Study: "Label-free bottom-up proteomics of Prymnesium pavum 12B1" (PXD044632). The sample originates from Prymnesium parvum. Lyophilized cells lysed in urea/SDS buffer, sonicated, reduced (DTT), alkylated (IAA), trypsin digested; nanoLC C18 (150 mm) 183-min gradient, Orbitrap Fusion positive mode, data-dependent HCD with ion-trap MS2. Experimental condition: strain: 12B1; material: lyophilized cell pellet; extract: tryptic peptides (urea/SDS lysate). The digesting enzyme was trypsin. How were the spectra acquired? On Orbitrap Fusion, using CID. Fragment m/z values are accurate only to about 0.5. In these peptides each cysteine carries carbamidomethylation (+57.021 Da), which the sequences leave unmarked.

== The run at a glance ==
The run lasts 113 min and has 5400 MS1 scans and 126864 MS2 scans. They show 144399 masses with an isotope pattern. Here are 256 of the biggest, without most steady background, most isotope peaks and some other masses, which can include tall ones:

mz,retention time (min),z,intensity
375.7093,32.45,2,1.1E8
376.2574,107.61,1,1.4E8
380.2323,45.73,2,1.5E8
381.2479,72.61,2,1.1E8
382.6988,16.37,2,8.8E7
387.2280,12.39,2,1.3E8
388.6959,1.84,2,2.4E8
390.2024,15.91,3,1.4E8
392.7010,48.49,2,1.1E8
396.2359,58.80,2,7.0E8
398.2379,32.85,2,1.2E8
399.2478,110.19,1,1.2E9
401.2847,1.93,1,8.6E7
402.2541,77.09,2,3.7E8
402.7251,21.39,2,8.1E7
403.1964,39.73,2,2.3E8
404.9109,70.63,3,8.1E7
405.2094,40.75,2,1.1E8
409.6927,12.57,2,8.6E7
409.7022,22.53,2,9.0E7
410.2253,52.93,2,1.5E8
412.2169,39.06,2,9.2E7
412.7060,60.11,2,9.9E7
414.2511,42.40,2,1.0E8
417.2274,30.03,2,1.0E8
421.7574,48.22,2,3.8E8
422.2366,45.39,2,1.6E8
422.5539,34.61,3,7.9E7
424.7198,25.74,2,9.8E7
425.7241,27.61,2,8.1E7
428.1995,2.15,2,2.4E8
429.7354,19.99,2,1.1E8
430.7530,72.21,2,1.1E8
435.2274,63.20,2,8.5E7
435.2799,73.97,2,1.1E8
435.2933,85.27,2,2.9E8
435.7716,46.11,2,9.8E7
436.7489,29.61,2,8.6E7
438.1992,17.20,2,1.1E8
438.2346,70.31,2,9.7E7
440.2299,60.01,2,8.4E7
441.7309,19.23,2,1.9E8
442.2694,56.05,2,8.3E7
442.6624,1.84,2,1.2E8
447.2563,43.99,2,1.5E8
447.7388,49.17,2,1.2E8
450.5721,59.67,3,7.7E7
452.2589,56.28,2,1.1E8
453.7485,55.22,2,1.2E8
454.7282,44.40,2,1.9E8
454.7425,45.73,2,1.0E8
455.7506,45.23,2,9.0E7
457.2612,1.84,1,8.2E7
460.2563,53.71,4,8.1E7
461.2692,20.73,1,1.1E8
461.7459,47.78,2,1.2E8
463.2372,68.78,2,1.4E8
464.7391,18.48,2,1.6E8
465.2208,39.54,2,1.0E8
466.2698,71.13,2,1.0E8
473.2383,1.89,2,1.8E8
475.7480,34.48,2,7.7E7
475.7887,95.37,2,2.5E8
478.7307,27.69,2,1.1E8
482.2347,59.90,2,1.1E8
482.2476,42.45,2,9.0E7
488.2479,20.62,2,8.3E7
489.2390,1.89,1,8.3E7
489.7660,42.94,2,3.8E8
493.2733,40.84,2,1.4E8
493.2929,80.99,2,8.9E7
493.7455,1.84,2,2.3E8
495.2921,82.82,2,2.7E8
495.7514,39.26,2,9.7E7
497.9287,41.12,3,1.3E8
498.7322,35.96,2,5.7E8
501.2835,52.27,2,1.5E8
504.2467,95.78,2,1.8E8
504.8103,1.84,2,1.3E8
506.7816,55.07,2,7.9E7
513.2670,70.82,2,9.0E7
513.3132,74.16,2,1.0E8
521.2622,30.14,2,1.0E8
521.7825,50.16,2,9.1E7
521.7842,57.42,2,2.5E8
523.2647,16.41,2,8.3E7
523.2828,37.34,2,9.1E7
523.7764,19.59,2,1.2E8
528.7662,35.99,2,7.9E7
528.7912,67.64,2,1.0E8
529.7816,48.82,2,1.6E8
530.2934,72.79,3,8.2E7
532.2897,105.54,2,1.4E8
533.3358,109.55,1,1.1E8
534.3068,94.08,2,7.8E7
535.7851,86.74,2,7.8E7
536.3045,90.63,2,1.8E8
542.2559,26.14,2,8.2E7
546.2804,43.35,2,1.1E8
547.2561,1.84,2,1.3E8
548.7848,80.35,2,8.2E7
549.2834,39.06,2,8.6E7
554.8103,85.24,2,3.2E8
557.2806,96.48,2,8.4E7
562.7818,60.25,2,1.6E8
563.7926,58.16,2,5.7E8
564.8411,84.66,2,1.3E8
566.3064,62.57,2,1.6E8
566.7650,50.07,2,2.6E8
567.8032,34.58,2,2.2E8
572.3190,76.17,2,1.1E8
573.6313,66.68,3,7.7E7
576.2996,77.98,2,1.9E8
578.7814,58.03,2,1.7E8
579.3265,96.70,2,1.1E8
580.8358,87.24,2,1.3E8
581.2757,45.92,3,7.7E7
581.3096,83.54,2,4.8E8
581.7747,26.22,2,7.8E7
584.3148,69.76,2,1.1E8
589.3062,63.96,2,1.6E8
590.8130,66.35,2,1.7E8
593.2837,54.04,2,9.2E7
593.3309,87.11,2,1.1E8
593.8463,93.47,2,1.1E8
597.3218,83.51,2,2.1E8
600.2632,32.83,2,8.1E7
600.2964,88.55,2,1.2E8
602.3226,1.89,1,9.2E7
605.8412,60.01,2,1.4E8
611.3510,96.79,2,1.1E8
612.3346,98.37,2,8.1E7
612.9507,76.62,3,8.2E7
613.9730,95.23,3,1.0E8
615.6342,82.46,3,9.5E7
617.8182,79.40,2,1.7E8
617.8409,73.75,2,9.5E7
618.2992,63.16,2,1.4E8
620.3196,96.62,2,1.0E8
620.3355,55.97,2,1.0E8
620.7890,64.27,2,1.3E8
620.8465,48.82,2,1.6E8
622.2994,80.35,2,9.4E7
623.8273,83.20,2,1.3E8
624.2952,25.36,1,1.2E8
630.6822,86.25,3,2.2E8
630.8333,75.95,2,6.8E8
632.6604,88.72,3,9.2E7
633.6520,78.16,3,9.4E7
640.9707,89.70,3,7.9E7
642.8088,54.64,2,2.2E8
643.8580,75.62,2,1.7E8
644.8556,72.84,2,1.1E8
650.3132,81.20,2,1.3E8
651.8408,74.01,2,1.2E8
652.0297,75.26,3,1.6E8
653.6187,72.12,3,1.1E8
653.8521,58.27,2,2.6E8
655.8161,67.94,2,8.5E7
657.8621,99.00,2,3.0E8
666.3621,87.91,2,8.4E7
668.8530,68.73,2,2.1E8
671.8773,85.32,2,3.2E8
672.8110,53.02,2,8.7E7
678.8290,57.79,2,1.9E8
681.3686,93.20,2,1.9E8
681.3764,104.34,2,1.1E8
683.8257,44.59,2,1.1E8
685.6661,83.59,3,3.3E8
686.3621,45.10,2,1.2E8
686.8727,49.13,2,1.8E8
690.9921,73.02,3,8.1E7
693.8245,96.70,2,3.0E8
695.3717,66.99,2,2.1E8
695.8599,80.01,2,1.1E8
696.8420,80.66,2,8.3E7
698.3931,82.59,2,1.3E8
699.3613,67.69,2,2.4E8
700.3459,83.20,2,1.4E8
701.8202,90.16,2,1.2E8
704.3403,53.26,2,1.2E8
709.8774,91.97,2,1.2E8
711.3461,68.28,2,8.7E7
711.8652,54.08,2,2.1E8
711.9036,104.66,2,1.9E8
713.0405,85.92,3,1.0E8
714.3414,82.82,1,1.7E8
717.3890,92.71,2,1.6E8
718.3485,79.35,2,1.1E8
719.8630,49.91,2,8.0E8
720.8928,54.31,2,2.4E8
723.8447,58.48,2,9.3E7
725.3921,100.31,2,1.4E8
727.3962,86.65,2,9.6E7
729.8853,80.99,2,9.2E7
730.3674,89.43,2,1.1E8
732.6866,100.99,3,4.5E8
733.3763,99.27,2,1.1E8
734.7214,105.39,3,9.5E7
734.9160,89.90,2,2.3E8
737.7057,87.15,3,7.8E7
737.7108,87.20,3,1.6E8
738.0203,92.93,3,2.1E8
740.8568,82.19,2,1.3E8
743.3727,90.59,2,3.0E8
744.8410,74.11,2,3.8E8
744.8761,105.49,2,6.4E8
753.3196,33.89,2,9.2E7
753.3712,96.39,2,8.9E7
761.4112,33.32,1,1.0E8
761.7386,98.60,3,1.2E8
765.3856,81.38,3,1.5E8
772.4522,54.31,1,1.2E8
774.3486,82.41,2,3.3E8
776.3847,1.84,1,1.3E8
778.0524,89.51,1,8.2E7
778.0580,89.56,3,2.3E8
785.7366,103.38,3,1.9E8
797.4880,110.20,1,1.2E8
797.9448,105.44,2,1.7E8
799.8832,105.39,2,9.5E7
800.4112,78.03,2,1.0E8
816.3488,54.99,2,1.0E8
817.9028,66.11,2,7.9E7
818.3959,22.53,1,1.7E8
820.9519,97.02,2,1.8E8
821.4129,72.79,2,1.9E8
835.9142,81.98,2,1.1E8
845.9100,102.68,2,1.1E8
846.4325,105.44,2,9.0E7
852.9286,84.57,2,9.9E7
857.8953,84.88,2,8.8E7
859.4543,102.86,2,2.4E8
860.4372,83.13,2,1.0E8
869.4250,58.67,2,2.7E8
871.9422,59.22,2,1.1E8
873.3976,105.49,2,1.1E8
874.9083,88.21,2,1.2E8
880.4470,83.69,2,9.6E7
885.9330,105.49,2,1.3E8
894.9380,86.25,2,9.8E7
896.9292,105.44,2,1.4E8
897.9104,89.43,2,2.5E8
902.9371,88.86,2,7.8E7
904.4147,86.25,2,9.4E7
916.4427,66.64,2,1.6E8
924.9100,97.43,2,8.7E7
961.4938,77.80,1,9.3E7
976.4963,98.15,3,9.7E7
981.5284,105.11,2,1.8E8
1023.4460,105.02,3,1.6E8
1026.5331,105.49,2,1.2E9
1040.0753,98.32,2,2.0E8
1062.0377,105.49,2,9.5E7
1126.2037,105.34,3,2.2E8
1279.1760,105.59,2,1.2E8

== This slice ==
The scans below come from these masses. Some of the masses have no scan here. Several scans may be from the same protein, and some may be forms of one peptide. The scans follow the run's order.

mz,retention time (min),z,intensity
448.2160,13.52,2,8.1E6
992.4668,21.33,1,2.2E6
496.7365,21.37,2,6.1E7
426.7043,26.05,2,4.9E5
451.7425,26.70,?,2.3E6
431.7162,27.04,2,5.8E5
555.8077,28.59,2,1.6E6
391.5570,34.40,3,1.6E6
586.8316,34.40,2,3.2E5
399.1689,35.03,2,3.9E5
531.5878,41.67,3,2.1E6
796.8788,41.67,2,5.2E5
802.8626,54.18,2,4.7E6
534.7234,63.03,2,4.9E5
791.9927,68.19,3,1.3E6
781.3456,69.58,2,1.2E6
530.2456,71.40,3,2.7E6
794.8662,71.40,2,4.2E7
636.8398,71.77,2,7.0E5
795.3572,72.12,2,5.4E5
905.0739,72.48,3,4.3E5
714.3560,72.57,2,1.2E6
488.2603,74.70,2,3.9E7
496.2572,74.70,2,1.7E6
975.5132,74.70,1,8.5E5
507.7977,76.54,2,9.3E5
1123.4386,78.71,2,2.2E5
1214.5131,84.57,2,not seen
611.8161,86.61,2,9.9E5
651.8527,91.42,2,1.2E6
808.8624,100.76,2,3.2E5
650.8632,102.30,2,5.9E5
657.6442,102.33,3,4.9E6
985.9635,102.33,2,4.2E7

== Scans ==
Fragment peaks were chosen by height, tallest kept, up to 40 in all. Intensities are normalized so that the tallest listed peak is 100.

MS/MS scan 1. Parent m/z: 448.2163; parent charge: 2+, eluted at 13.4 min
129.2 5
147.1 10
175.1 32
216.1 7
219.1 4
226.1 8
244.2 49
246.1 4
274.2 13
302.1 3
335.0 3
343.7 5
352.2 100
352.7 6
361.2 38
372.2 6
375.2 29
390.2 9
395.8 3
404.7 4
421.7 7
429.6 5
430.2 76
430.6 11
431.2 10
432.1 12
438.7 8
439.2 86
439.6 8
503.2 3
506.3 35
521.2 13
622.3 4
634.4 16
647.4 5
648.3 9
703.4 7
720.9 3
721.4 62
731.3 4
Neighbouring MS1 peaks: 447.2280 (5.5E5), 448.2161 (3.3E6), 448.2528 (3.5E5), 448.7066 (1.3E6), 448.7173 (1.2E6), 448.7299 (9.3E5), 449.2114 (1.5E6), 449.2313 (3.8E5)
Fragment assignments: 634.4 is y5; 721.4 is y6 +S; 404.7 is y7 2+ +S; 361.2 is b4; 147.1 is a2; 175.1 is y1 or b2; 439.2 is prec-H2O 2+
Best hit: SSSVLCSR 55%; alternatively SSSVCLSR 20%; alternatively SSAFAQER 5%

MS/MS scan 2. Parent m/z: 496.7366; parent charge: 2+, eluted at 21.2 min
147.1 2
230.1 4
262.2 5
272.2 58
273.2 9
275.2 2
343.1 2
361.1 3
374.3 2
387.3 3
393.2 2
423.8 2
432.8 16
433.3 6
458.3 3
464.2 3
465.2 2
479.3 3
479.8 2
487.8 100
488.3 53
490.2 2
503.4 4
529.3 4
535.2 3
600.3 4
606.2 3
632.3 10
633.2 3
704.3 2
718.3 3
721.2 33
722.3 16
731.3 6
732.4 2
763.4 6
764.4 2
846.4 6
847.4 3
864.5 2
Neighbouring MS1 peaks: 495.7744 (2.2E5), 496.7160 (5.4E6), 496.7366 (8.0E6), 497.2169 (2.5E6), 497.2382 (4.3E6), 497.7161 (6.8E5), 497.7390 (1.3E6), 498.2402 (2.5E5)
Fragment assignments: 147.1 is y1 +K; 275.2 is y2 +Q; 374.3 is y3 +V; 503.4 is y4 +E; 632.3 is y5 +E; 763.4 is y6 +M; 864.5 is y7 +T; 432.8 is y7 2+; 230.1 is b3 +GAT; 361.1 is b4 +M; 490.2 is b5 +E; 718.3 is b7 +EV; 343.1 is b4-H2O; 487.8 is prec-H2O 2+; 633.2 is y5 M+1; 764.4 is y6 M+1
Best hit: GATMEEVQK 99%

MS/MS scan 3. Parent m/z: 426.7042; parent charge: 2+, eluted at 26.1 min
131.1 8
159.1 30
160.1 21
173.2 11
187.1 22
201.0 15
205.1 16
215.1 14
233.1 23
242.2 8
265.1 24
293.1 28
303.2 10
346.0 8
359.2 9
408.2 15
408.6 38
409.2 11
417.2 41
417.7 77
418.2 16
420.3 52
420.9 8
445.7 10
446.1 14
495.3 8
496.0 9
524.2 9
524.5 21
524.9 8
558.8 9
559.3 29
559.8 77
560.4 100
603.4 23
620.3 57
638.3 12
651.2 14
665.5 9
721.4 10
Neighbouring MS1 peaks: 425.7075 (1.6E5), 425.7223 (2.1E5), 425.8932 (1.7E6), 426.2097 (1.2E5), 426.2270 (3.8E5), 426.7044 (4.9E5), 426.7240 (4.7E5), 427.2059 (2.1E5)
Fragment assignments: 303.2 is y2 +QR; 620.3 is y5 +SVM; 721.4 is y6 +T; 233.1 is b2 +MT; 215.1 is b2-H2O; 205.1 is a2; 417.7 is prec-H2O 2+
Best hit: MTSVMQR 50%

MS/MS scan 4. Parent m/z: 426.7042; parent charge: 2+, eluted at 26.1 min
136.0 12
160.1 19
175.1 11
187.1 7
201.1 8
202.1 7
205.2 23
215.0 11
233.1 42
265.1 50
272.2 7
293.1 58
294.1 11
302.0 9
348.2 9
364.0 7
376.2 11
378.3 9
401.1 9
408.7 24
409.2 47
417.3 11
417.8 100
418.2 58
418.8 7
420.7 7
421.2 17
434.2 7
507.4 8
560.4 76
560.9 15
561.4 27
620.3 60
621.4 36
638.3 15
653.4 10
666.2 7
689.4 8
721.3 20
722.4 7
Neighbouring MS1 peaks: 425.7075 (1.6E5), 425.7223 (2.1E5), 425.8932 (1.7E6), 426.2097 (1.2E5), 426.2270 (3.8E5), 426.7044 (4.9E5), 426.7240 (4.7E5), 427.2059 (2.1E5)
Fragment assignments: 175.1 is y1 +R; 434.2 is y3 +MQ; 620.3 is y5 +SV; 721.3 is y6 +T; 233.1 is b2 +MT; 215.0 is b2-H2O; 302.0 is b3-H2O; 401.1 is b4-H2O; 205.2 is a2; 417.8 is prec-H2O 2+; 722.4 is y6 M+1
Best hit: MTSVMQR 60%

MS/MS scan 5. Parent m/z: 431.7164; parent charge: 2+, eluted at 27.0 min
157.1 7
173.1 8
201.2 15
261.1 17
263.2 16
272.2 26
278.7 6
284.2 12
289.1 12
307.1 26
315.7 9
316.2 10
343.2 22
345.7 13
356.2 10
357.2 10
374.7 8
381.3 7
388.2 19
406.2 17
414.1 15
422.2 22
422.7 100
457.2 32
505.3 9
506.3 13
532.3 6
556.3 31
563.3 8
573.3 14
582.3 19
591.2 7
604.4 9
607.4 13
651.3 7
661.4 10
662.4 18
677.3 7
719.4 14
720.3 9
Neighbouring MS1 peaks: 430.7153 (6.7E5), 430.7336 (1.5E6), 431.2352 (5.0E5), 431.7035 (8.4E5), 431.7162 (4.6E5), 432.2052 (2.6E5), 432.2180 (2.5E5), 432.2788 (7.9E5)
Fragment assignments: none
Best hit: no reliable match

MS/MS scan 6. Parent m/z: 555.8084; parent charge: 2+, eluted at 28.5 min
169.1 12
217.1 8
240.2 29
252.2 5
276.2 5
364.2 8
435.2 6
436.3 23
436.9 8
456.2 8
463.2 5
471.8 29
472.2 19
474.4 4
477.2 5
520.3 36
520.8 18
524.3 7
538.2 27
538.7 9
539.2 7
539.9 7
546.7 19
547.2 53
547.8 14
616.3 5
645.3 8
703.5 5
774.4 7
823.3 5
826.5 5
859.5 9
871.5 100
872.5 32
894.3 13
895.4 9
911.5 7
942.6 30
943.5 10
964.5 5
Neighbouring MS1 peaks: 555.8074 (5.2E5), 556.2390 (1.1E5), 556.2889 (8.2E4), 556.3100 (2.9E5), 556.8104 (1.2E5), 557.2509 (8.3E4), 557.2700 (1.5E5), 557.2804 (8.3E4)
Fragment assignments: 276.2 is y2 +EK; 474.4 is y4 +VV; 703.5 is y6 +QT; 774.4 is y7 +A; 871.5 is y8 +P; 436.3 is y8 2+; 942.6 is y9 +A; 471.8 is y9 2+; 520.3 is y10 2+ +P; 169.1 is b2 +AP; 240.2 is b3 +A; 964.5 is b10; 456.2 is y4-H2O; 547.2 is prec-H2O 2+; 872.5 is y8 M+1; 943.5 is y9 M+1
Best hit: APAPAQTVVEK 99%

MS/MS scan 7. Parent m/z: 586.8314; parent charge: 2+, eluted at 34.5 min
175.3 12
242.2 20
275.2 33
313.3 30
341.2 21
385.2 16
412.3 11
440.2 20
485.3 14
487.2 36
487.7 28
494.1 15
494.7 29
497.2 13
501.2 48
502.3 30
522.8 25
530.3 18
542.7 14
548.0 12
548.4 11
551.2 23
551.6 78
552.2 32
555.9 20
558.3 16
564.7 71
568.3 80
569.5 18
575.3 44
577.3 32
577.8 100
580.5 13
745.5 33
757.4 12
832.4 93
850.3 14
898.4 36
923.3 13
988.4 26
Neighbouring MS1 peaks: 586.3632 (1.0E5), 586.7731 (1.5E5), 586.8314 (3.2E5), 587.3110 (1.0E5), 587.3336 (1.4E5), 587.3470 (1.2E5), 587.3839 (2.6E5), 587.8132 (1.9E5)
Fragment assignments: 275.2 is y2 +KK; 575.3 is y6; 745.5 is y8 +GL; 832.4 is y9 +S; 988.4 is y11 +GV; 494.7 is y11 2+; 530.3 is y12 2+ +A; 242.2 is b3 +LAG; 341.2 is b4 +V; 485.3 is b6 +SG; 898.4 is b11; 501.2 is y5-NH3; 558.3 is y6-NH3; 313.3 is a4; 577.8 is prec-H2O 2+
Best hit: LAGVSGLGGADKK 99%

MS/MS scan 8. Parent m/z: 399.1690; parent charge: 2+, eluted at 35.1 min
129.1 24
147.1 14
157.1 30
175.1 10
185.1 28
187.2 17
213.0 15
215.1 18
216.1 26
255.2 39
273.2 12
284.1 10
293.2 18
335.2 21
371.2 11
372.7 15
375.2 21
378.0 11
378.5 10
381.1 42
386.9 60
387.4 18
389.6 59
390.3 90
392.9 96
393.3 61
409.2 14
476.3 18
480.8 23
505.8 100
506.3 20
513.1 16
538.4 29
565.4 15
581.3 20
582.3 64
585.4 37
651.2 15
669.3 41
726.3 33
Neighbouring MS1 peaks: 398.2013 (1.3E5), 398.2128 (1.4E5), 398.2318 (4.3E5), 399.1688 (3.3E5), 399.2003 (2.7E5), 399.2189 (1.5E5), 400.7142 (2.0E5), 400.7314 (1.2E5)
Fragment assignments: 147.1 is y1 +K; 409.2 is y3 +MM; 538.4 is y4 +E; 669.3 is y5 +M; 335.2 is y5 2+; 726.3 is y6 +G; 129.1 is b2 +AG; 651.2 is b6; 371.2 is b4-H2O; 390.3 is prec-H2O 2+
Best hit: AGMEMMK 99%

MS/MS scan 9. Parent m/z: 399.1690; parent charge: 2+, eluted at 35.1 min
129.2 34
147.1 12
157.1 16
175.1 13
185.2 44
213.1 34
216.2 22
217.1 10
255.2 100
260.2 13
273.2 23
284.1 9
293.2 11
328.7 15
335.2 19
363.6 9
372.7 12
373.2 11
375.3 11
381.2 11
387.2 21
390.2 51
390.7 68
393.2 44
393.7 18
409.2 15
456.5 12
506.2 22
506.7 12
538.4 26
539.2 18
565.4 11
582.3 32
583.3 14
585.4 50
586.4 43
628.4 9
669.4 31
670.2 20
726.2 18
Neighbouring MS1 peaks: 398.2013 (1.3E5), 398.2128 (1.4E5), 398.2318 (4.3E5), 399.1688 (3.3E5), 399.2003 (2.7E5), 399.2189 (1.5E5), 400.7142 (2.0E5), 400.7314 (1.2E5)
The same precursor as scan 8 and at about the same time. The peaks in common include scan 8's b2, y1, y3, y4, y5, y5 2+ and y6.
Fragment assignments: 147.1 is y1 +K; 409.2 is y3 +MM; 538.4 is y4 +E; 669.4 is y5 +M; 335.2 is y5 2+; 726.2 is y6 +G; 129.2 is b2 +AG; 260.2 is b3 +M; 390.2 is prec-H2O 2+
Best hit: AGMEMMK 95%

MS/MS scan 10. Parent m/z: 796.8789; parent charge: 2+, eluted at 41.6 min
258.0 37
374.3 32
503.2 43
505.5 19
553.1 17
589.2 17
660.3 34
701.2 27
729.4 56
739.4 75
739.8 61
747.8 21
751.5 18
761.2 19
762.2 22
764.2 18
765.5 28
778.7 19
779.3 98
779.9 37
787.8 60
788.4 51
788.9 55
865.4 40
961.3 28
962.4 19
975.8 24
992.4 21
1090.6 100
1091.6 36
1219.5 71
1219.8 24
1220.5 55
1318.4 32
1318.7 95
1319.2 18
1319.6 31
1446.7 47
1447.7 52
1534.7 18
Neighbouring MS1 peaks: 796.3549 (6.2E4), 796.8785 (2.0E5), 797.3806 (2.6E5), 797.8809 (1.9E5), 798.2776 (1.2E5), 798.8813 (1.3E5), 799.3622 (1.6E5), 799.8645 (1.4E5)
Against scan 2, the neutral mass is about 600.28 Da heavier. Recurring here: scan 2's y3 and y4. Moved by the same mass: scan 2's b4 to 961.3 (b9 here), b5 to 1090.6 (b10 here), b7 to 1318.7 (b12 here).
Fragment assignments: 374.3 is y3 +VQK; 503.2 is y4 +E; 779.3 is y6 +M(ox)E; 739.4 is y13 2+; 961.3 is b9; 1090.6 is b10 +E; 1219.5 is b11 +E; 1318.7 is b12 +V; 1446.7 is b13 +Q; 761.2 is y6-H2O; 762.2 is y6-NH3; 787.8 is prec-H2O 2+; 962.4 is b9 M+1; 1091.6 is b10 M+1; 1447.7 is b13 M+1
Best hit: DIAERGATM(ox)EEVQK 99%

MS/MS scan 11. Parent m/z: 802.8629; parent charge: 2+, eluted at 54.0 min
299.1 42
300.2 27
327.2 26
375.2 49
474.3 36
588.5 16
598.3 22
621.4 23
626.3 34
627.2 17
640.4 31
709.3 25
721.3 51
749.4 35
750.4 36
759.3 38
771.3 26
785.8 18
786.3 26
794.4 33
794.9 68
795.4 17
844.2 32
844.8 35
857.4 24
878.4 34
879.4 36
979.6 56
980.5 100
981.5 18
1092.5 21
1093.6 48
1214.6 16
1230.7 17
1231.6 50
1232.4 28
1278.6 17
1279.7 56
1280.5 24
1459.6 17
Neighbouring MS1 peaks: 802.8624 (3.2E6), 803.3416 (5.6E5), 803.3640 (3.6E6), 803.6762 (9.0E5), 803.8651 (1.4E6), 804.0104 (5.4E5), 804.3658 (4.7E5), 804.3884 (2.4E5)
Fragment assignments: 375.2 is y3 +NNK; 474.3 is y4 +V; 621.4 is y5 +M(ox); 749.4 is y6 +Q; 878.4 is y7 +E; 979.6 is y8 +T; 1092.5 is y9 +L; 1278.6 is y11 +GE; 721.3 is y12 2+ +Y; 327.2 is b2 +YY; 626.3 is b5 +GEL; 1230.7 is b10; 709.3 is b6-H2O; 299.1 is a2; 598.3 is a5; 627.2 is b5 M+1
Best hit: YYGELTEQM(ox)VNNK 99%

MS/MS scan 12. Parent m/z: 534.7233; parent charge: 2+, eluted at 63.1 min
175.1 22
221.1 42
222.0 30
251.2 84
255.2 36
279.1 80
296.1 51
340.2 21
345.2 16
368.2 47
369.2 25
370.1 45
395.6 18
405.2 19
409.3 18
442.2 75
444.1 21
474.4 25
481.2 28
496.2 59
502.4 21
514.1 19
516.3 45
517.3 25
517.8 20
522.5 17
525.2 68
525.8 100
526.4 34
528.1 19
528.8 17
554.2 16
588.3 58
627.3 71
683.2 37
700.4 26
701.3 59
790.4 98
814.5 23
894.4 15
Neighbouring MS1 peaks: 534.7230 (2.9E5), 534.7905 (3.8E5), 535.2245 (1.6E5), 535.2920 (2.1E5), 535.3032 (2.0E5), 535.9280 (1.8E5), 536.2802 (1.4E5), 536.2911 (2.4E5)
Fragment assignments: 175.1 is y1 +R; 409.3 is y3 +YA; 496.2 is y4 +S; 627.3 is y5 +M; 790.4 is y6 +Y; 395.6 is y6 2+; 279.1 is b2 +DY; 442.2 is b3 +Y; 894.4 is b7; 251.2 is a2; 525.8 is prec-H2O 2+
Best hit: DYYMSYAR 99%

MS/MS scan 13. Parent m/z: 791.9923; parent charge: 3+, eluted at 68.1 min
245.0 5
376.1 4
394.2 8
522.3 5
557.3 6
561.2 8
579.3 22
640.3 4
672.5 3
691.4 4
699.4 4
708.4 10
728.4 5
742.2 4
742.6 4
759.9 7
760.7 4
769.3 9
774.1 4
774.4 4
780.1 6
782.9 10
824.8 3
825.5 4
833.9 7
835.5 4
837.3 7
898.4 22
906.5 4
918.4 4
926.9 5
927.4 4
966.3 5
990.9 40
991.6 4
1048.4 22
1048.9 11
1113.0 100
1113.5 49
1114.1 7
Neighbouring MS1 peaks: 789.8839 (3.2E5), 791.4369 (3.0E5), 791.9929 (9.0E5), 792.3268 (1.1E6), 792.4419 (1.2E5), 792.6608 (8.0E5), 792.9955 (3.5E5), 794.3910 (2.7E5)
Fragment assignments: 394.2 is y3 +DEM; 522.3 is y4 +K; 579.3 is y5 +G; 708.4 is y6 +E; 837.3 is y7 +E; 966.3 is y8 +E; 557.3 is b5; 672.5 is b6 +D; 835.5 is b7 +Y; 906.5 is b8 +A; 640.3 is b11 2+ +DEE; 769.3 is b13 2+ +EE; 833.9 is b14 2+ +E; 898.4 is b15 2+ +E; 926.9 is b16 2+ +G; 990.9 is b17 2+ +K; 1048.4 is b18 2+ +D; 1113.0 is b19 2+ +E; 376.1 is y3-H2O; 561.2 is y5-H2O
Best hit: KVDTIDYADEEEEEEGKDEM 99%

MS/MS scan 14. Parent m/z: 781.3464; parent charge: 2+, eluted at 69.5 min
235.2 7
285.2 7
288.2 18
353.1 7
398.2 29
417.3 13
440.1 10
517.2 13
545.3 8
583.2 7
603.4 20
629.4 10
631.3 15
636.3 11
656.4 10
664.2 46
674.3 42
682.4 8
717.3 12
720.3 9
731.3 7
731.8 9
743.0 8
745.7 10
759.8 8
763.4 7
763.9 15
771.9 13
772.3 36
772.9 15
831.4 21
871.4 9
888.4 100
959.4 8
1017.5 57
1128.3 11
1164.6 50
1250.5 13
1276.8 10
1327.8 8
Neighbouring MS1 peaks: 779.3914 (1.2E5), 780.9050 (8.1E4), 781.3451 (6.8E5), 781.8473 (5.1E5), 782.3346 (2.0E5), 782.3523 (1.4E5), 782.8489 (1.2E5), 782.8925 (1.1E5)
Fragment assignments: 288.2 is y2 +IR; 417.3 is y3 +E; 603.4 is y5 +GE; 717.3 is y6 +N; 831.4 is y7 +N; 888.4 is y8 +G; 1017.5 is y9 +E; 1164.6 is y10 +F; 583.2 is y10 2+; 1327.8 is y11 +Y; 664.2 is y11 2+; 745.7 is y12 2+ +Y; 235.2 is b2 +AY; 398.2 is b3 +Y; 545.3 is b4 +F; 674.3 is b5 +E; 731.3 is b6 +G; 959.4 is b8 +NN; 871.4 is y8-NH3; 656.4 is b5-H2O; 517.2 is a4; 772.3 is prec-H2O 2+
Best hit: AYYFEGNNGEEIR 99%

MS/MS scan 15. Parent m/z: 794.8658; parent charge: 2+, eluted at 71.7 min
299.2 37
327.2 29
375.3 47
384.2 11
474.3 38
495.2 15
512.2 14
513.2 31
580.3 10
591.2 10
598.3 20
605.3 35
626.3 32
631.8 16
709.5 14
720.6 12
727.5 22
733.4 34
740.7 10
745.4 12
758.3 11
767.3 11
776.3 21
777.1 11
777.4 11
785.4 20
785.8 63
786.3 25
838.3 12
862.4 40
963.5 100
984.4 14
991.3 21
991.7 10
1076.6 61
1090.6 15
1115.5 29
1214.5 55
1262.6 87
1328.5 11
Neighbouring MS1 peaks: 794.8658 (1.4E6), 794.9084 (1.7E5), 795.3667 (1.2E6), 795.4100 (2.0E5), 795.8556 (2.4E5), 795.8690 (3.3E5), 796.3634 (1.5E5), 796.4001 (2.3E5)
Against scan 11, the neutral mass is about 15.99 Da lighter. Recurring here: that scan's b2, b5, y3 and y4. Shifted by that mass: scan 11's b10 to 1214.5, y5 to 605.3, y6 to 733.4, y7 to 862.4, y8 to 963.5.
Fragment assignments: 375.3 is y3 +NNK; 474.3 is y4 +V; 605.3 is y5 +M; 733.4 is y6 +Q; 862.4 is y7 +E; 963.5 is y8 +T; 1076.6 is y9 +L; 1262.6 is y11 +GE; 631.8 is y11 2+; 327.2 is b2 +YY; 384.2 is b3 +G; 513.2 is b4 +E; 626.3 is b5 +L; 727.5 is b6 +T; 984.4 is b8 +EQ; 1115.5 is b9 +M; 1214.5 is b10 +V; 1328.5 is b11 +N; 495.2 is b4-H2O; 299.2 is a2; 598.3 is a5; 785.8 is prec-H2O 2+
Best hit: YYGELTEQMVNNK 99%

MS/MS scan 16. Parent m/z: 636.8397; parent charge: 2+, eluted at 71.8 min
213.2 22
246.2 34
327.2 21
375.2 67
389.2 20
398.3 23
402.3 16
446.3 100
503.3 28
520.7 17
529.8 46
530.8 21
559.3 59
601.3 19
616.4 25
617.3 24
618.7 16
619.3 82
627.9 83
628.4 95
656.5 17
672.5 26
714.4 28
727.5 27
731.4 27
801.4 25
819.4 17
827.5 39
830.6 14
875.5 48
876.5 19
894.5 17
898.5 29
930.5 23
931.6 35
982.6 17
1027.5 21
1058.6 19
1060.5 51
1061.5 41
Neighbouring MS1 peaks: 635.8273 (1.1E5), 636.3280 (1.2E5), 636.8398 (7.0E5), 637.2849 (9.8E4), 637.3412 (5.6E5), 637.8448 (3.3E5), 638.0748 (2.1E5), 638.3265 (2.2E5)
Fragment assignments: 246.2 is y2 +AR; 375.2 is y3 +E; 446.3 is y4 +A; 559.3 is y5 +L; 672.5 is y6 +L; 801.4 is y7 +E; 930.5 is y8 +E; 1058.6 is y9 +Q; 529.8 is y9 2+; 601.3 is b5; 714.4 is b6 +L; 827.5 is b7 +L; 898.5 is b8 +A; 1027.5 is b9 +E; 627.9 is prec-H2O 2+
Best hit: LTQEELLAEAR 99%

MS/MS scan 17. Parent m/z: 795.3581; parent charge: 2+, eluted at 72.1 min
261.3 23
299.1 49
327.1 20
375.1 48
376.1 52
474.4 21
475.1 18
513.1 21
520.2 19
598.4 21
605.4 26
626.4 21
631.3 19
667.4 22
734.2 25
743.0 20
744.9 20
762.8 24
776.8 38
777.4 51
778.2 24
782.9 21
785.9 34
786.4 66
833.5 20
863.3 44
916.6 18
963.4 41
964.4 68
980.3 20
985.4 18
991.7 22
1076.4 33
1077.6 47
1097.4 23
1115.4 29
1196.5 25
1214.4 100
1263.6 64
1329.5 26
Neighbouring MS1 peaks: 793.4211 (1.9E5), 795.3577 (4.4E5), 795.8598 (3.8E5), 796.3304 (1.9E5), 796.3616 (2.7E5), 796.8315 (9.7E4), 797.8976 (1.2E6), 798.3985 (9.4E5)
Compared with scan 15, this peptide measures about 0.98 Da heavier. Recurring here: scan 15's b2, b4, b5, b9 and b10.
Fragment assignments: 261.3 is y2 +NK; 376.1 is y3 +N(deam); 475.1 is y4 +V; 863.3 is y7 +EQM; 964.4 is y8 +T; 1077.6 is y9 +L; 1263.6 is y11 +GE; 327.1 is b2 +YY; 513.1 is b4 +GE; 626.4 is b5 +L; 1115.4 is b9; 1214.4 is b10 +V; 1329.5 is b11 +N(deam); 1097.4 is b9-H2O; 1196.5 is b10-H2O; 299.1 is a2; 786.4 is prec-H2O 2+
Best hit: YYGELTEQMVN(deam)NK 90%; alternatively YYGELTEQMVNN(deam)K 5%
The site of the modification is ambiguous.

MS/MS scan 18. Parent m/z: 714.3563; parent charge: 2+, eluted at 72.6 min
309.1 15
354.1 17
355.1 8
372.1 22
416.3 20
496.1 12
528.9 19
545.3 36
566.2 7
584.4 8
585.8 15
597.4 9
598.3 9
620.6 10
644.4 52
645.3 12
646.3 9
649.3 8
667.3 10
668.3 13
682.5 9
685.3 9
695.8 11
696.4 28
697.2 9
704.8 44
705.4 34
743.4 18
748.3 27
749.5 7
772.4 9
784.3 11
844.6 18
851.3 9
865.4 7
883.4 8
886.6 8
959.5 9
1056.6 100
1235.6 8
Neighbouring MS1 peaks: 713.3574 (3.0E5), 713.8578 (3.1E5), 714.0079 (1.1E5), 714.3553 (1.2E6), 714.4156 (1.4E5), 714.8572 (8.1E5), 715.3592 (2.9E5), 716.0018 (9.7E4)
Fragment assignments: 416.3 is y3 +QLR; 545.3 is y4 +E; 644.4 is y5 +V; 743.4 is y6 +V; 844.6 is y7 +T; 959.5 is y8 +D; 1056.6 is y9 +P; 528.9 is y9 2+; 585.8 is y10 2+ +N; 372.1 is b4; 584.4 is b6 +PD; 685.3 is b7 +T; 784.3 is b8 +V; 883.4 is b9 +V; 354.1 is b4-H2O; 566.2 is b6-H2O; 667.3 is b7-H2O; 668.3 is b7-NH3; 865.4 is b9-H2O; 1235.6 is b12-H2O; 705.4 is prec-H2O 2+; 645.3 is y5 M+1
Best hit: EGANPDTVVEQLR 99%

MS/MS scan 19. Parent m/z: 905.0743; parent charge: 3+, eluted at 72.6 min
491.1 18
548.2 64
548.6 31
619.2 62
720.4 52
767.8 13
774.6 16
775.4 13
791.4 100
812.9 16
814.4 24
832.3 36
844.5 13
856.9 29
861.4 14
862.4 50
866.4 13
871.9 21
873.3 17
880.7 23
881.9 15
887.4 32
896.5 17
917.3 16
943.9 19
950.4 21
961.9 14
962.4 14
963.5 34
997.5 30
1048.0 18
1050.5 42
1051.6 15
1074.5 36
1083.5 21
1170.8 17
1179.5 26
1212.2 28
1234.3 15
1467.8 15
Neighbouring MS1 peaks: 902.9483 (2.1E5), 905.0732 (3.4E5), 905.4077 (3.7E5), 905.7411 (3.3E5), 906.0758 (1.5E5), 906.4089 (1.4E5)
Fragment assignments: 491.1 is y5; 548.2 is y6 +G; 619.2 is y7 +A; 720.4 is y8 +T; 791.4 is y9 +A; 862.4 is y10 +A; 963.5 is y11 +T; 1050.5 is y12 +S; 1179.5 is y13 +E; 950.4 is y19 2+; 1170.8 is y23 2+; 814.4 is b7; 767.8 is b13 2+; 832.3 is b14 2+ +E; 961.9 is b17 2+ +STA; 997.5 is b18 2+ +A; 1048.0 is b19 2+ +T; 1083.5 is b20 2+ +A; 1212.2 is b23 2+ +GAE; 917.3 is b16-H2O 2+; 1074.5 is b20-H2O 2+; 1051.6 is y12 M+1
Best hit: KEDSPAWYQETAQESTAATAGAEGSK 99%

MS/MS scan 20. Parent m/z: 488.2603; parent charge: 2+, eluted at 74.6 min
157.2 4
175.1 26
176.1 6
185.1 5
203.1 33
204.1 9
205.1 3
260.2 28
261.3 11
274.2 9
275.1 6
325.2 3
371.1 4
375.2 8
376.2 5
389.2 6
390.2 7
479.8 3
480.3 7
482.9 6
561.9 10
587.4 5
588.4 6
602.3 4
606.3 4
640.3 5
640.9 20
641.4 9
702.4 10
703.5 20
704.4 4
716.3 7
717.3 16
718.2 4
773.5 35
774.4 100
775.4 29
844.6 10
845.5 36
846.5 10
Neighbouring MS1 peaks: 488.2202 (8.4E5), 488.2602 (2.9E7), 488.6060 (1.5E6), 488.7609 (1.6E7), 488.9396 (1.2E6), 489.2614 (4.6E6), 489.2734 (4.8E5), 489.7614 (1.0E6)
Fragment assignments: 260.2 is y2 +LK; 375.2 is y3 +D; 587.4 is y5 +VL; 702.4 is y6 +D; 773.5 is y7 +A; 844.6 is y8 +A; 203.1 is b2 +MA; 274.2 is b3 +A; 389.2 is b4 +D; 716.3 is b7 +VLD; 185.1 is b2-H2O; 371.1 is b4-H2O; 175.1 is a2
Best hit: MAADVLDLK 99%

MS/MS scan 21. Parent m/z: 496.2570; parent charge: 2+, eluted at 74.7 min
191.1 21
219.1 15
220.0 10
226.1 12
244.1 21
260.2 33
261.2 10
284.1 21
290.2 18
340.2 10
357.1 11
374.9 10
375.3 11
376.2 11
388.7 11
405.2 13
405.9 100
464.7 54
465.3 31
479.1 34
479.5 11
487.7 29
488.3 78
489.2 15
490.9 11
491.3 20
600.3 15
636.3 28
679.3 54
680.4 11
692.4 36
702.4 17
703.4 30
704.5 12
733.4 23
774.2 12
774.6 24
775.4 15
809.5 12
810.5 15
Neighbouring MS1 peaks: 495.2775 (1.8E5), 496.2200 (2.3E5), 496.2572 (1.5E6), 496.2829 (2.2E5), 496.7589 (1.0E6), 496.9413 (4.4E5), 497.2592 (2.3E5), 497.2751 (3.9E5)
Compared with scan 20, this peptide measures about 15.99 Da heavier. The peaks in common include that scan's y2, y3 and y6. Shifted by that mass: that scan's b2 to 219.1, b3 to 290.2, b4 to 405.2.
Fragment assignments: 260.2 is y2 +LK; 375.3 is y3 +D; 488.3 is y4 +L; 702.4 is y6 +DV; 219.1 is b2 +M(ox)A; 290.2 is b3 +A; 405.2 is b4 +D; 191.1 is a2; 489.2 is y4 M+1
Best hit: M(ox)AADVLDLK 99%

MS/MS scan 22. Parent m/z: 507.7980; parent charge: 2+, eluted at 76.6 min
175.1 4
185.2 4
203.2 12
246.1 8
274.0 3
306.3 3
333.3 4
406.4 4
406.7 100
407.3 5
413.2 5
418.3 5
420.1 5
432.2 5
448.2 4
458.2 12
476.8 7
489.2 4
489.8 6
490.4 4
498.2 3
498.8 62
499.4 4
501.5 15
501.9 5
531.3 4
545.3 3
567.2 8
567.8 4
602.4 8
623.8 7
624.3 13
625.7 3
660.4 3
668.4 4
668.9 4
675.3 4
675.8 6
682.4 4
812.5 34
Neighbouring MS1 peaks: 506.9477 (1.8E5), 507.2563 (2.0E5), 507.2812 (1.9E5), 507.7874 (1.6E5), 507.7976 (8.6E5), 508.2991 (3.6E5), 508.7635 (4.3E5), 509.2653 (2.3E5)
Fragment assignments: 333.3 is y3 +TGR; 432.2 is y4 +V; 545.3 is y5 +L; 602.4 is y6 +G; 812.5 is y8 +PL; 406.7 is y8 2+; 203.2 is b2 +TT; 413.2 is b4 +PL; 682.4 is b7 +GLV; 185.2 is b2-H2O; 498.8 is prec-H2O 2+
Best hit: TTPLGLVTGR 99%

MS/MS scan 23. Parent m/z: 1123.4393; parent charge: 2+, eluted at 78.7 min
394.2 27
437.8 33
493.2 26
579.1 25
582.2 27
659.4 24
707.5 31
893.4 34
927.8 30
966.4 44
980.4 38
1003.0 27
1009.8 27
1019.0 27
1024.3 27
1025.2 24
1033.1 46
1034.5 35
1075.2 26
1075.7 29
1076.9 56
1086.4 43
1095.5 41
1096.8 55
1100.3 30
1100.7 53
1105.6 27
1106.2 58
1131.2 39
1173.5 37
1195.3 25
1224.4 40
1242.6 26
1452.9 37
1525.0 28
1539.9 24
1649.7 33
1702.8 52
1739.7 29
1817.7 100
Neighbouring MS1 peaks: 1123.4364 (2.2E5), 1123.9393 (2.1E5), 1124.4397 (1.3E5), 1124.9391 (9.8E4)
Compared with scan 13, the neutral mass is about 128.09 Da lighter. The peaks in common include that scan's y3, y5 and y8. Shifted by that mass: that scan's b7 to 707.5 (b6 here).
Fragment assignments: 394.2 is y3 +DEM; 579.1 is y5 +GK; 966.4 is y8 +EEE; 1095.5 is y9 +E; 1224.4 is y10 +E; 1539.9 is y13 +ADE; 1702.8 is y14 +Y; 1817.7 is y15 +D; 707.5 is b6; 893.4 is b8 +AD; 1649.7 is b14-H2O
Best hit: VDTIDYADEEEEEEGKDEM 99%

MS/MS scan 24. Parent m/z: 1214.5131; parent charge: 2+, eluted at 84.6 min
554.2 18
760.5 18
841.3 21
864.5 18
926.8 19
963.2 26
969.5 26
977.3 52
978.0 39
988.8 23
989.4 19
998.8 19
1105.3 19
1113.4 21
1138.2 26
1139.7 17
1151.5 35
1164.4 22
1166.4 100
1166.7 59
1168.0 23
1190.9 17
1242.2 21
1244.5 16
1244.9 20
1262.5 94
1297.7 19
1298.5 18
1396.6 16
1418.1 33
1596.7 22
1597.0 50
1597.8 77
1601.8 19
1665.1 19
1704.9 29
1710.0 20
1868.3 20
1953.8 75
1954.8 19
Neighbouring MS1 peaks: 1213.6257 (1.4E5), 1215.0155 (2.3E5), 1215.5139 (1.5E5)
Fragment assignments: 1166.4 is y10; 1297.7 is y11 +M; 1953.8 is y19; 977.3 is y19 2+; 989.4 is b12; 1262.5 is b15 +AAM; 554.2 is b7-H2O; 1113.4 is b14-H2O; 1244.5 is b15-H2O; 1298.5 is y11 M+1; 1954.8 is y19 M+1
Best hit: SASAASPGSGSEAAMPDMSEMSLEK 60%

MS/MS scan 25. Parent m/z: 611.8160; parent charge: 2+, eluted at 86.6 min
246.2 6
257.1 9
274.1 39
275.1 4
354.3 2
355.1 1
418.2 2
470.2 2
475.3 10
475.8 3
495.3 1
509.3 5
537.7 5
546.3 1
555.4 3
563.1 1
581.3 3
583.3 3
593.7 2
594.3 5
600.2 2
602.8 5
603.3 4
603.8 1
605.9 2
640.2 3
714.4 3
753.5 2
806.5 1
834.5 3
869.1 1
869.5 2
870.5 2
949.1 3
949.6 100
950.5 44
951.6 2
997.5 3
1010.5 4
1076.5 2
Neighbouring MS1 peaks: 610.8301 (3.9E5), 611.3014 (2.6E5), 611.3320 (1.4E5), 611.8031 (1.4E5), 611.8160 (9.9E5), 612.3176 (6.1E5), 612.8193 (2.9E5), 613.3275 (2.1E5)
Fragment assignments: 509.3 is y5; 640.2 is y6 +M; 949.6 is y9 +PVL; 475.3 is y9 2+; 274.1 is b2 +LC; 583.3 is b5 +PVL; 714.4 is b6 +M; 1076.5 is b10; 834.5 is y8-H2O; 257.1 is b2-NH3; 246.2 is a2; 602.8 is prec-H2O 2+; 950.5 is y9 M+1
Best hit: LCPVLMGSAFK 99%

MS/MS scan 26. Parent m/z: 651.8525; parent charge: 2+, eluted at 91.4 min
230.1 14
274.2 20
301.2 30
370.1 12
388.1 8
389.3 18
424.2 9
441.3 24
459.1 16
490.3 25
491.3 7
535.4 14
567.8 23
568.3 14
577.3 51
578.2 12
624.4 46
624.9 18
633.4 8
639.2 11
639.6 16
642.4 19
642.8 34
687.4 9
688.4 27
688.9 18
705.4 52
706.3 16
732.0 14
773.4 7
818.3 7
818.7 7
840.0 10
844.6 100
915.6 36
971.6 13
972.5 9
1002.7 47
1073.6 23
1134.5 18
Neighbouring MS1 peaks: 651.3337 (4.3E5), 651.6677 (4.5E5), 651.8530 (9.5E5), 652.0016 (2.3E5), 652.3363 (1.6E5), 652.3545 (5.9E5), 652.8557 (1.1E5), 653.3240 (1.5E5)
Fragment assignments: 535.4 is y5; 844.6 is y8 +PLV; 915.6 is y9 +A; 1002.7 is y10 +S; 1073.6 is y11 +A; 230.1 is b2 +ND; 301.2 is b3 +A; 388.1 is b4 +S; 459.1 is b5 +A; 370.1 is b4-H2O; 441.3 is b5-H2O; 642.8 is prec-H2O 2+
Best hit: NDASAPLVGLAFK 90%

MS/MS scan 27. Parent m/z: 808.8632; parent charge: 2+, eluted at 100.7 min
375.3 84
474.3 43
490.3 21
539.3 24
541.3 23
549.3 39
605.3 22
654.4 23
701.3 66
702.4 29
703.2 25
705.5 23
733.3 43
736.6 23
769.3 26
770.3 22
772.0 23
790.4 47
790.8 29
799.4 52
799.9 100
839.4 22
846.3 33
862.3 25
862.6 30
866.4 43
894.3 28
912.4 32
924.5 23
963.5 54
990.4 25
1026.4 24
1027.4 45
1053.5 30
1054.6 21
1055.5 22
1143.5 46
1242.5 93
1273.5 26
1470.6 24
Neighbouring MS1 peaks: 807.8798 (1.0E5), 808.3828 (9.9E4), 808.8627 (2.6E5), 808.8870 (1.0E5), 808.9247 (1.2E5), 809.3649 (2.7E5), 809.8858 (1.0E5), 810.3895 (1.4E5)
Relative to scan 15, the neutral mass is about 27.99 Da heavier. The peaks in common include that scan's y3, y4, y5, y6, y7 and y8. Moved by the same mass: that scan's b4 to 541.3, b5 to 654.4, b9 to 1143.5, b10 to 1242.5.
Fragment assignments: 375.3 is y3 +NNK; 474.3 is y4 +V; 605.3 is y5 +M; 733.3 is y6 +Q; 862.6 is y7 +E; 963.5 is y8 +T; 539.3 is y9 2+ +L; 541.3 is b4; 654.4 is b5 +L; 1143.5 is b9; 1242.5 is b10 +V; 1470.6 is b12 +NN; 866.4 is b7-H2O; 799.9 is prec-H2O 2+
Best hit: (fo)-YYGELTEQMVNNK 90%

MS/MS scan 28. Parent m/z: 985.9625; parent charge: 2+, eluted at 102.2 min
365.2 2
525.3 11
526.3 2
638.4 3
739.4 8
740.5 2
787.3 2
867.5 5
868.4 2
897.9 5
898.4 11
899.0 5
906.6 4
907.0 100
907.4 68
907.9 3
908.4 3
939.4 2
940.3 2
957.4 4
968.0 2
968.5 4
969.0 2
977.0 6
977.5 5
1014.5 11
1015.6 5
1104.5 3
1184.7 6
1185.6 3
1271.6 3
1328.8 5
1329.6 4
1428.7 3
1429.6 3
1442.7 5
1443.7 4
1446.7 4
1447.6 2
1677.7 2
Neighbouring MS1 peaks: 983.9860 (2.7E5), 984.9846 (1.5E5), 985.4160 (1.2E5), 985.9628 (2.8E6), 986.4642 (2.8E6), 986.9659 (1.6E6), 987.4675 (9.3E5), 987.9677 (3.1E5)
Fragment assignments: 365.2 is y3 +AFK; 525.3 is y4 +C; 638.4 is y5 +I; 739.4 is y6 +T; 867.5 is y7 +Q; 1014.5 is y8 +F; 1184.7 is y10 +GL; 1271.6 is y11 +S; 1328.8 is y12 +G; 1442.7 is y13 +N; 907.0 is y17 2+; 787.3 is b9; 957.4 is b11 +GL; 1104.5 is b12 +F; 1446.7 is b15 +QTI; 939.4 is b11-H2O; 940.3 is b11-NH3; 1428.7 is b15-H2O; 898.4 is y17-H2O 2+ or y17-NH3 2+; 977.0 is prec-H2O 2+; 526.3 is y4 M+1; 740.5 is y6 M+1; 868.4 is y7 M+1; 1015.6 is y8 M+1; 1185.6 is y10 M+1; 1329.6 is y12 M+1; 1443.7 is y13 M+1; 1447.6 is b15 M+1
Best hit: ASPGSENGSGLFQTICAFK 99%

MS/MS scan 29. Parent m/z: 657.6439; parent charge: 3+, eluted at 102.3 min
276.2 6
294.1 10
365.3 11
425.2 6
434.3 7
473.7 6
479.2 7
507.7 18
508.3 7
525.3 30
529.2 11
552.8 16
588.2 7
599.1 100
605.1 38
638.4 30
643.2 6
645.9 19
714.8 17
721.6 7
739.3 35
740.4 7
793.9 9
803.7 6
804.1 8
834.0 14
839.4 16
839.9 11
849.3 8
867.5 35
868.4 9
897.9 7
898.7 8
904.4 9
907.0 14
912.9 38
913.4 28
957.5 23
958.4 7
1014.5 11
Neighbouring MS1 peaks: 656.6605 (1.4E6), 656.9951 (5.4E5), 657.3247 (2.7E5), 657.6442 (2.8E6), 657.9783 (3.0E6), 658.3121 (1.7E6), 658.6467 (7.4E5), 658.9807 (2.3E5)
Same neutral mass as scan 28, in a different charge state and at about the same time. The peaks in common include scan 28's b11, y3, y4, y5, y6, y7, y8 and y17 2+.
Fragment assignments: 294.1 is y2 +FK; 365.3 is y3 +A; 525.3 is y4 +C; 638.4 is y5 +I; 739.3 is y6 +T; 867.5 is y7 +Q; 434.3 is y7 2+; 1014.5 is y8 +F; 507.7 is y8 2+; 907.0 is y17 2+; 529.2 is b6; 643.2 is b7 +N; 957.5 is b11; 479.2 is b11 2+; 552.8 is b12 2+ +F; 804.1 is b16 2+; 839.4 is b17 2+ +A; 912.9 is b18 2+ +F; 276.2 is y2-H2O; 714.8 is b15-H2O 2+; 740.4 is y6 M+1; 868.4 is y7 M+1; 958.4 is b11 M+1
Best hit: ASPGSENGSGLFQTICAFK 99%

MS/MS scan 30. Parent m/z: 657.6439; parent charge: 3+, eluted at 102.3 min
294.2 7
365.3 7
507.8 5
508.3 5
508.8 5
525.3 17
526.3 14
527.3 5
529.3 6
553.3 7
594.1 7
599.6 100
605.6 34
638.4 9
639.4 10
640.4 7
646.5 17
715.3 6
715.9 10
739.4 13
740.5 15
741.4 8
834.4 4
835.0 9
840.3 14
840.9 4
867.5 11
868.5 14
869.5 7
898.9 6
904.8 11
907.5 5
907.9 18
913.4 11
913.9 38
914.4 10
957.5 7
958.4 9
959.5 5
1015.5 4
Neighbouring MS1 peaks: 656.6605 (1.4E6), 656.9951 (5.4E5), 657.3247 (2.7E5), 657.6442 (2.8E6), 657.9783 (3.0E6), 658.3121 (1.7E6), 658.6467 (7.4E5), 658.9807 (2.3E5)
The same precursor as scan 29 and at about the same time. Recurring here: scan 29's b18 2+, y2, y3, y4, y5, y6, y7 and y8 2+.
Fragment assignments: 294.2 is y2 +FK; 365.3 is y3 +A; 525.3 is y4 +C; 638.4 is y5 +I; 739.4 is y6 +T; 867.5 is y7 +Q; 507.8 is y8 2+ +F; 529.3 is b6; 957.5 is b11; 913.4 is b18 2+
Best hit: ASPGSENGSGLFQTICAFK 90%

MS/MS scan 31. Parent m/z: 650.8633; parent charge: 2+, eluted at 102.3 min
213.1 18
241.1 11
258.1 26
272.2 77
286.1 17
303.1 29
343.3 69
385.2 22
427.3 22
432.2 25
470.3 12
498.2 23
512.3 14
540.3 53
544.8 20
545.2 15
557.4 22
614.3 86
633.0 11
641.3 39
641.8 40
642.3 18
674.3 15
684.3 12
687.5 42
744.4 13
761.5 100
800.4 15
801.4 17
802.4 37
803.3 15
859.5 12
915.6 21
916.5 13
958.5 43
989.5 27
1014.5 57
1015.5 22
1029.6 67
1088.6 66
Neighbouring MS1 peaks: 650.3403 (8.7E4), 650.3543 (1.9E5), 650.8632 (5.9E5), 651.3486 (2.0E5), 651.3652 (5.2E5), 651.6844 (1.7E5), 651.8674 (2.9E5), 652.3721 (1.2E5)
Fragment assignments: 272.2 is y2 +PR; 343.3 is y3 +A; 557.4 is y5 +DV; 614.3 is y6 +G; 761.5 is y7 +F; 989.5 is y9 +DL; 1088.6 is y10 +V; 544.8 is y10 2+; 213.1 is b2 +IV; 427.3 is b4 +VD; 540.3 is b5 +L; 687.5 is b6 +F; 859.5 is b8 +GD; 958.5 is b9 +V; 1029.6 is b10 +A; 512.3 is a5; 744.4 is b7 or y7-NH3; 641.8 is prec-H2O 2+
Best hit: IVVDLFGDVAPR 99%

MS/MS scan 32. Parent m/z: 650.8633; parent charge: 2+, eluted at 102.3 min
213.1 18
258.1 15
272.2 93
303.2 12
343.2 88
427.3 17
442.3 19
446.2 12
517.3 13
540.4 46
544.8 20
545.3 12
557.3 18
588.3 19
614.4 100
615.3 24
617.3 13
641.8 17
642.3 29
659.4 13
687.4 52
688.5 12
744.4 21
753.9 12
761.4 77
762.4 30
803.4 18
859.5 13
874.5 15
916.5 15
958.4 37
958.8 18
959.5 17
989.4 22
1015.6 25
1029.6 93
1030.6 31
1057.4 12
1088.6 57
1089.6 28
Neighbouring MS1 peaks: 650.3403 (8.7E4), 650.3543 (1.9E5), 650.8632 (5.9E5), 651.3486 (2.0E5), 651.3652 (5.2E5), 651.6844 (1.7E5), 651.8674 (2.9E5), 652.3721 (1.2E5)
The same precursor as scan 31 and at about the same time. Shared peaks include scan 31's y2, y3, y5, y6, y7, y9, y10 and y10 2+.
Fragment assignments: 272.2 is y2 +PR; 343.2 is y3 +A; 442.3 is y4 +V; 557.3 is y5 +D; 614.4 is y6 +G; 761.4 is y7 +F; 874.5 is y8 +L; 989.4 is y9 +D; 1088.6 is y10 +V; 544.8 is y10 2+; 213.1 is b2 +IV; 427.3 is b4 +VD; 540.4 is b5 +L; 687.4 is b6 +F; 859.5 is b8 +GD; 958.4 is b9 +V; 1029.6 is b10 +A; 659.4 is a6; 744.4 is b7 or y7-NH3; 641.8 is prec-H2O 2+; 615.3 is y6 M+1; 688.5 is b6 M+1; 762.4 is y7 M+1; 1030.6 is b10 M+1; 1089.6 is y10 M+1
Best hit: IVVDLFGDVAPR 99%

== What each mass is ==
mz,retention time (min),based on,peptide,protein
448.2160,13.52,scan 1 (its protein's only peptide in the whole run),SSSVLCSR (uncertain),"Uncharacterized protein (A0AB34JH53), if the peptide is right (rests on one peptide)"
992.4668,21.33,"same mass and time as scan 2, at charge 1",GATMEEVQK,PRK
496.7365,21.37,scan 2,GATMEEVQK,PRK
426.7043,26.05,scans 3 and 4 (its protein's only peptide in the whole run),MTSVMQR (uncertain),"Nop domain-containing protein (A0AB34JTI6), if the peptide is right (rests on one peptide)"
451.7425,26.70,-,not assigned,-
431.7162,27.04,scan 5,not assigned,-
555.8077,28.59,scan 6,APAPAQTVVEK,Uncharacterized protein (A0AB34J0Z0)
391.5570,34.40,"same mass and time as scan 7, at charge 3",LAGVSGLGGADKK,Uncharacterized protein (A0AB34J0Z0)
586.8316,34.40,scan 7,LAGVSGLGGADKK,Uncharacterized protein (A0AB34J0Z0)
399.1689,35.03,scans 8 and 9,AGMEMMK,Uncharacterized protein (A0AB34J0Z0)
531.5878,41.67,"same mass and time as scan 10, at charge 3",DIAERGATM(ox)EEVQK,PRK
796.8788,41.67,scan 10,DIAERGATM(ox)EEVQK,PRK
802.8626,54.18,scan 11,YYGELTEQM(ox)VNNK,PRK
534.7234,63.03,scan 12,DYYMSYAR,Uncharacterized protein (A0AB34JPG0)
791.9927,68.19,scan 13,KVDTIDYADEEEEEEGKDEM,Uncharacterized protein (A0AB34JEQ0)
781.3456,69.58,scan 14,AYYFEGNNGEEIR,"Elongation factor G, mitochondrial (A0AB34J0I7)"
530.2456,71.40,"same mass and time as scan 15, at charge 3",YYGELTEQMVNNK,PRK
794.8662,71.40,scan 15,YYGELTEQMVNNK,PRK
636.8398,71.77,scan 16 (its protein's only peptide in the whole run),LTQEELLAEAR,Vps72/YL1 C-terminal domain-containing protein (A0AB34ITT7) (rests on one peptide)
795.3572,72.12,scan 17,YYGELTEQMVN(deam)NK (site uncertain),PRK
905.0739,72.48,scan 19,KEDSPAWYQETAQESTAATAGAEGSK,Uncharacterized protein (A0AB34JPG0)
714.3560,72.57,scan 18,EGANPDTVVEQLR,"Elongation factor G, mitochondrial (A0AB34J0I7)"
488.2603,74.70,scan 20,MAADVLDLK,PRK
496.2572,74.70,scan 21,M(ox)AADVLDLK,PRK
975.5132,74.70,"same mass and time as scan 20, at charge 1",MAADVLDLK,PRK
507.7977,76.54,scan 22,TTPLGLVTGR,Uncharacterized protein (A0AB34JPG0)
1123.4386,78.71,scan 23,VDTIDYADEEEEEEGKDEM,Uncharacterized protein (A0AB34JEQ0)
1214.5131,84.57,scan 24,SASAASPGSGSEAAMPDMSEMSLEK (uncertain),"Uncharacterized protein (A0AB34J0Z0), if the peptide is right"
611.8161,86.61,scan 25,LCPVLMGSAFK,"Elongation factor G, mitochondrial (A0AB34J0I7)"
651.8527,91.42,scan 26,NDASAPLVGLAFK,"Elongation factor G, mitochondrial (A0AB34J0I7)"
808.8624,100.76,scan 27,(fo)-YYGELTEQMVNNK,PRK
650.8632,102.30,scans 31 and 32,IVVDLFGDVAPR,Peptidyl-prolyl cis-trans isomerase (A0AB34JCH8)
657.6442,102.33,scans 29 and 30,ASPGSENGSGLFQTICAFK,PRK
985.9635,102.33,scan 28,ASPGSENGSGLFQTICAFK,PRK

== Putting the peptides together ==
- Scans 2, 10, 11, 15, 17, 20, 21, 27, 28, 29 and 30: 5 peptides of Phosphoribulokinase, chloroplastic (PRK, Q24LS8). These scans cover residues 120-128, 195-208 and 332-363 of its 373 residues.
- Scans 6, 7, 8 and 9: 3 peptides of Uncharacterized protein (AB1Y20_006660, A0AB34J0Z0). These scans cover residues 89-99, 148-160 and 394-400 of its 494 residues. Scan 24 may belong here too.
- Scans 12, 19 and 22: 3 peptides of Uncharacterized protein (AB1Y20_017590, A0AB34JPG0). These scans cover residues 107-132 and 214-231 of its 281 residues.
- Scans 13 and 23: 2 peptides of Uncharacterized protein (AB1Y20_023747, A0AB34JEQ0). These scans cover residues 164-183 of its 183 residues.
- Scans 14, 18, 25 and 26: 4 peptides of Elongation factor G, mitochondrial (AB1Y20_004918, A0AB34J0I7). These scans cover residues 161-173, 204-216, 274-284 and 323-335 of its 717 residues.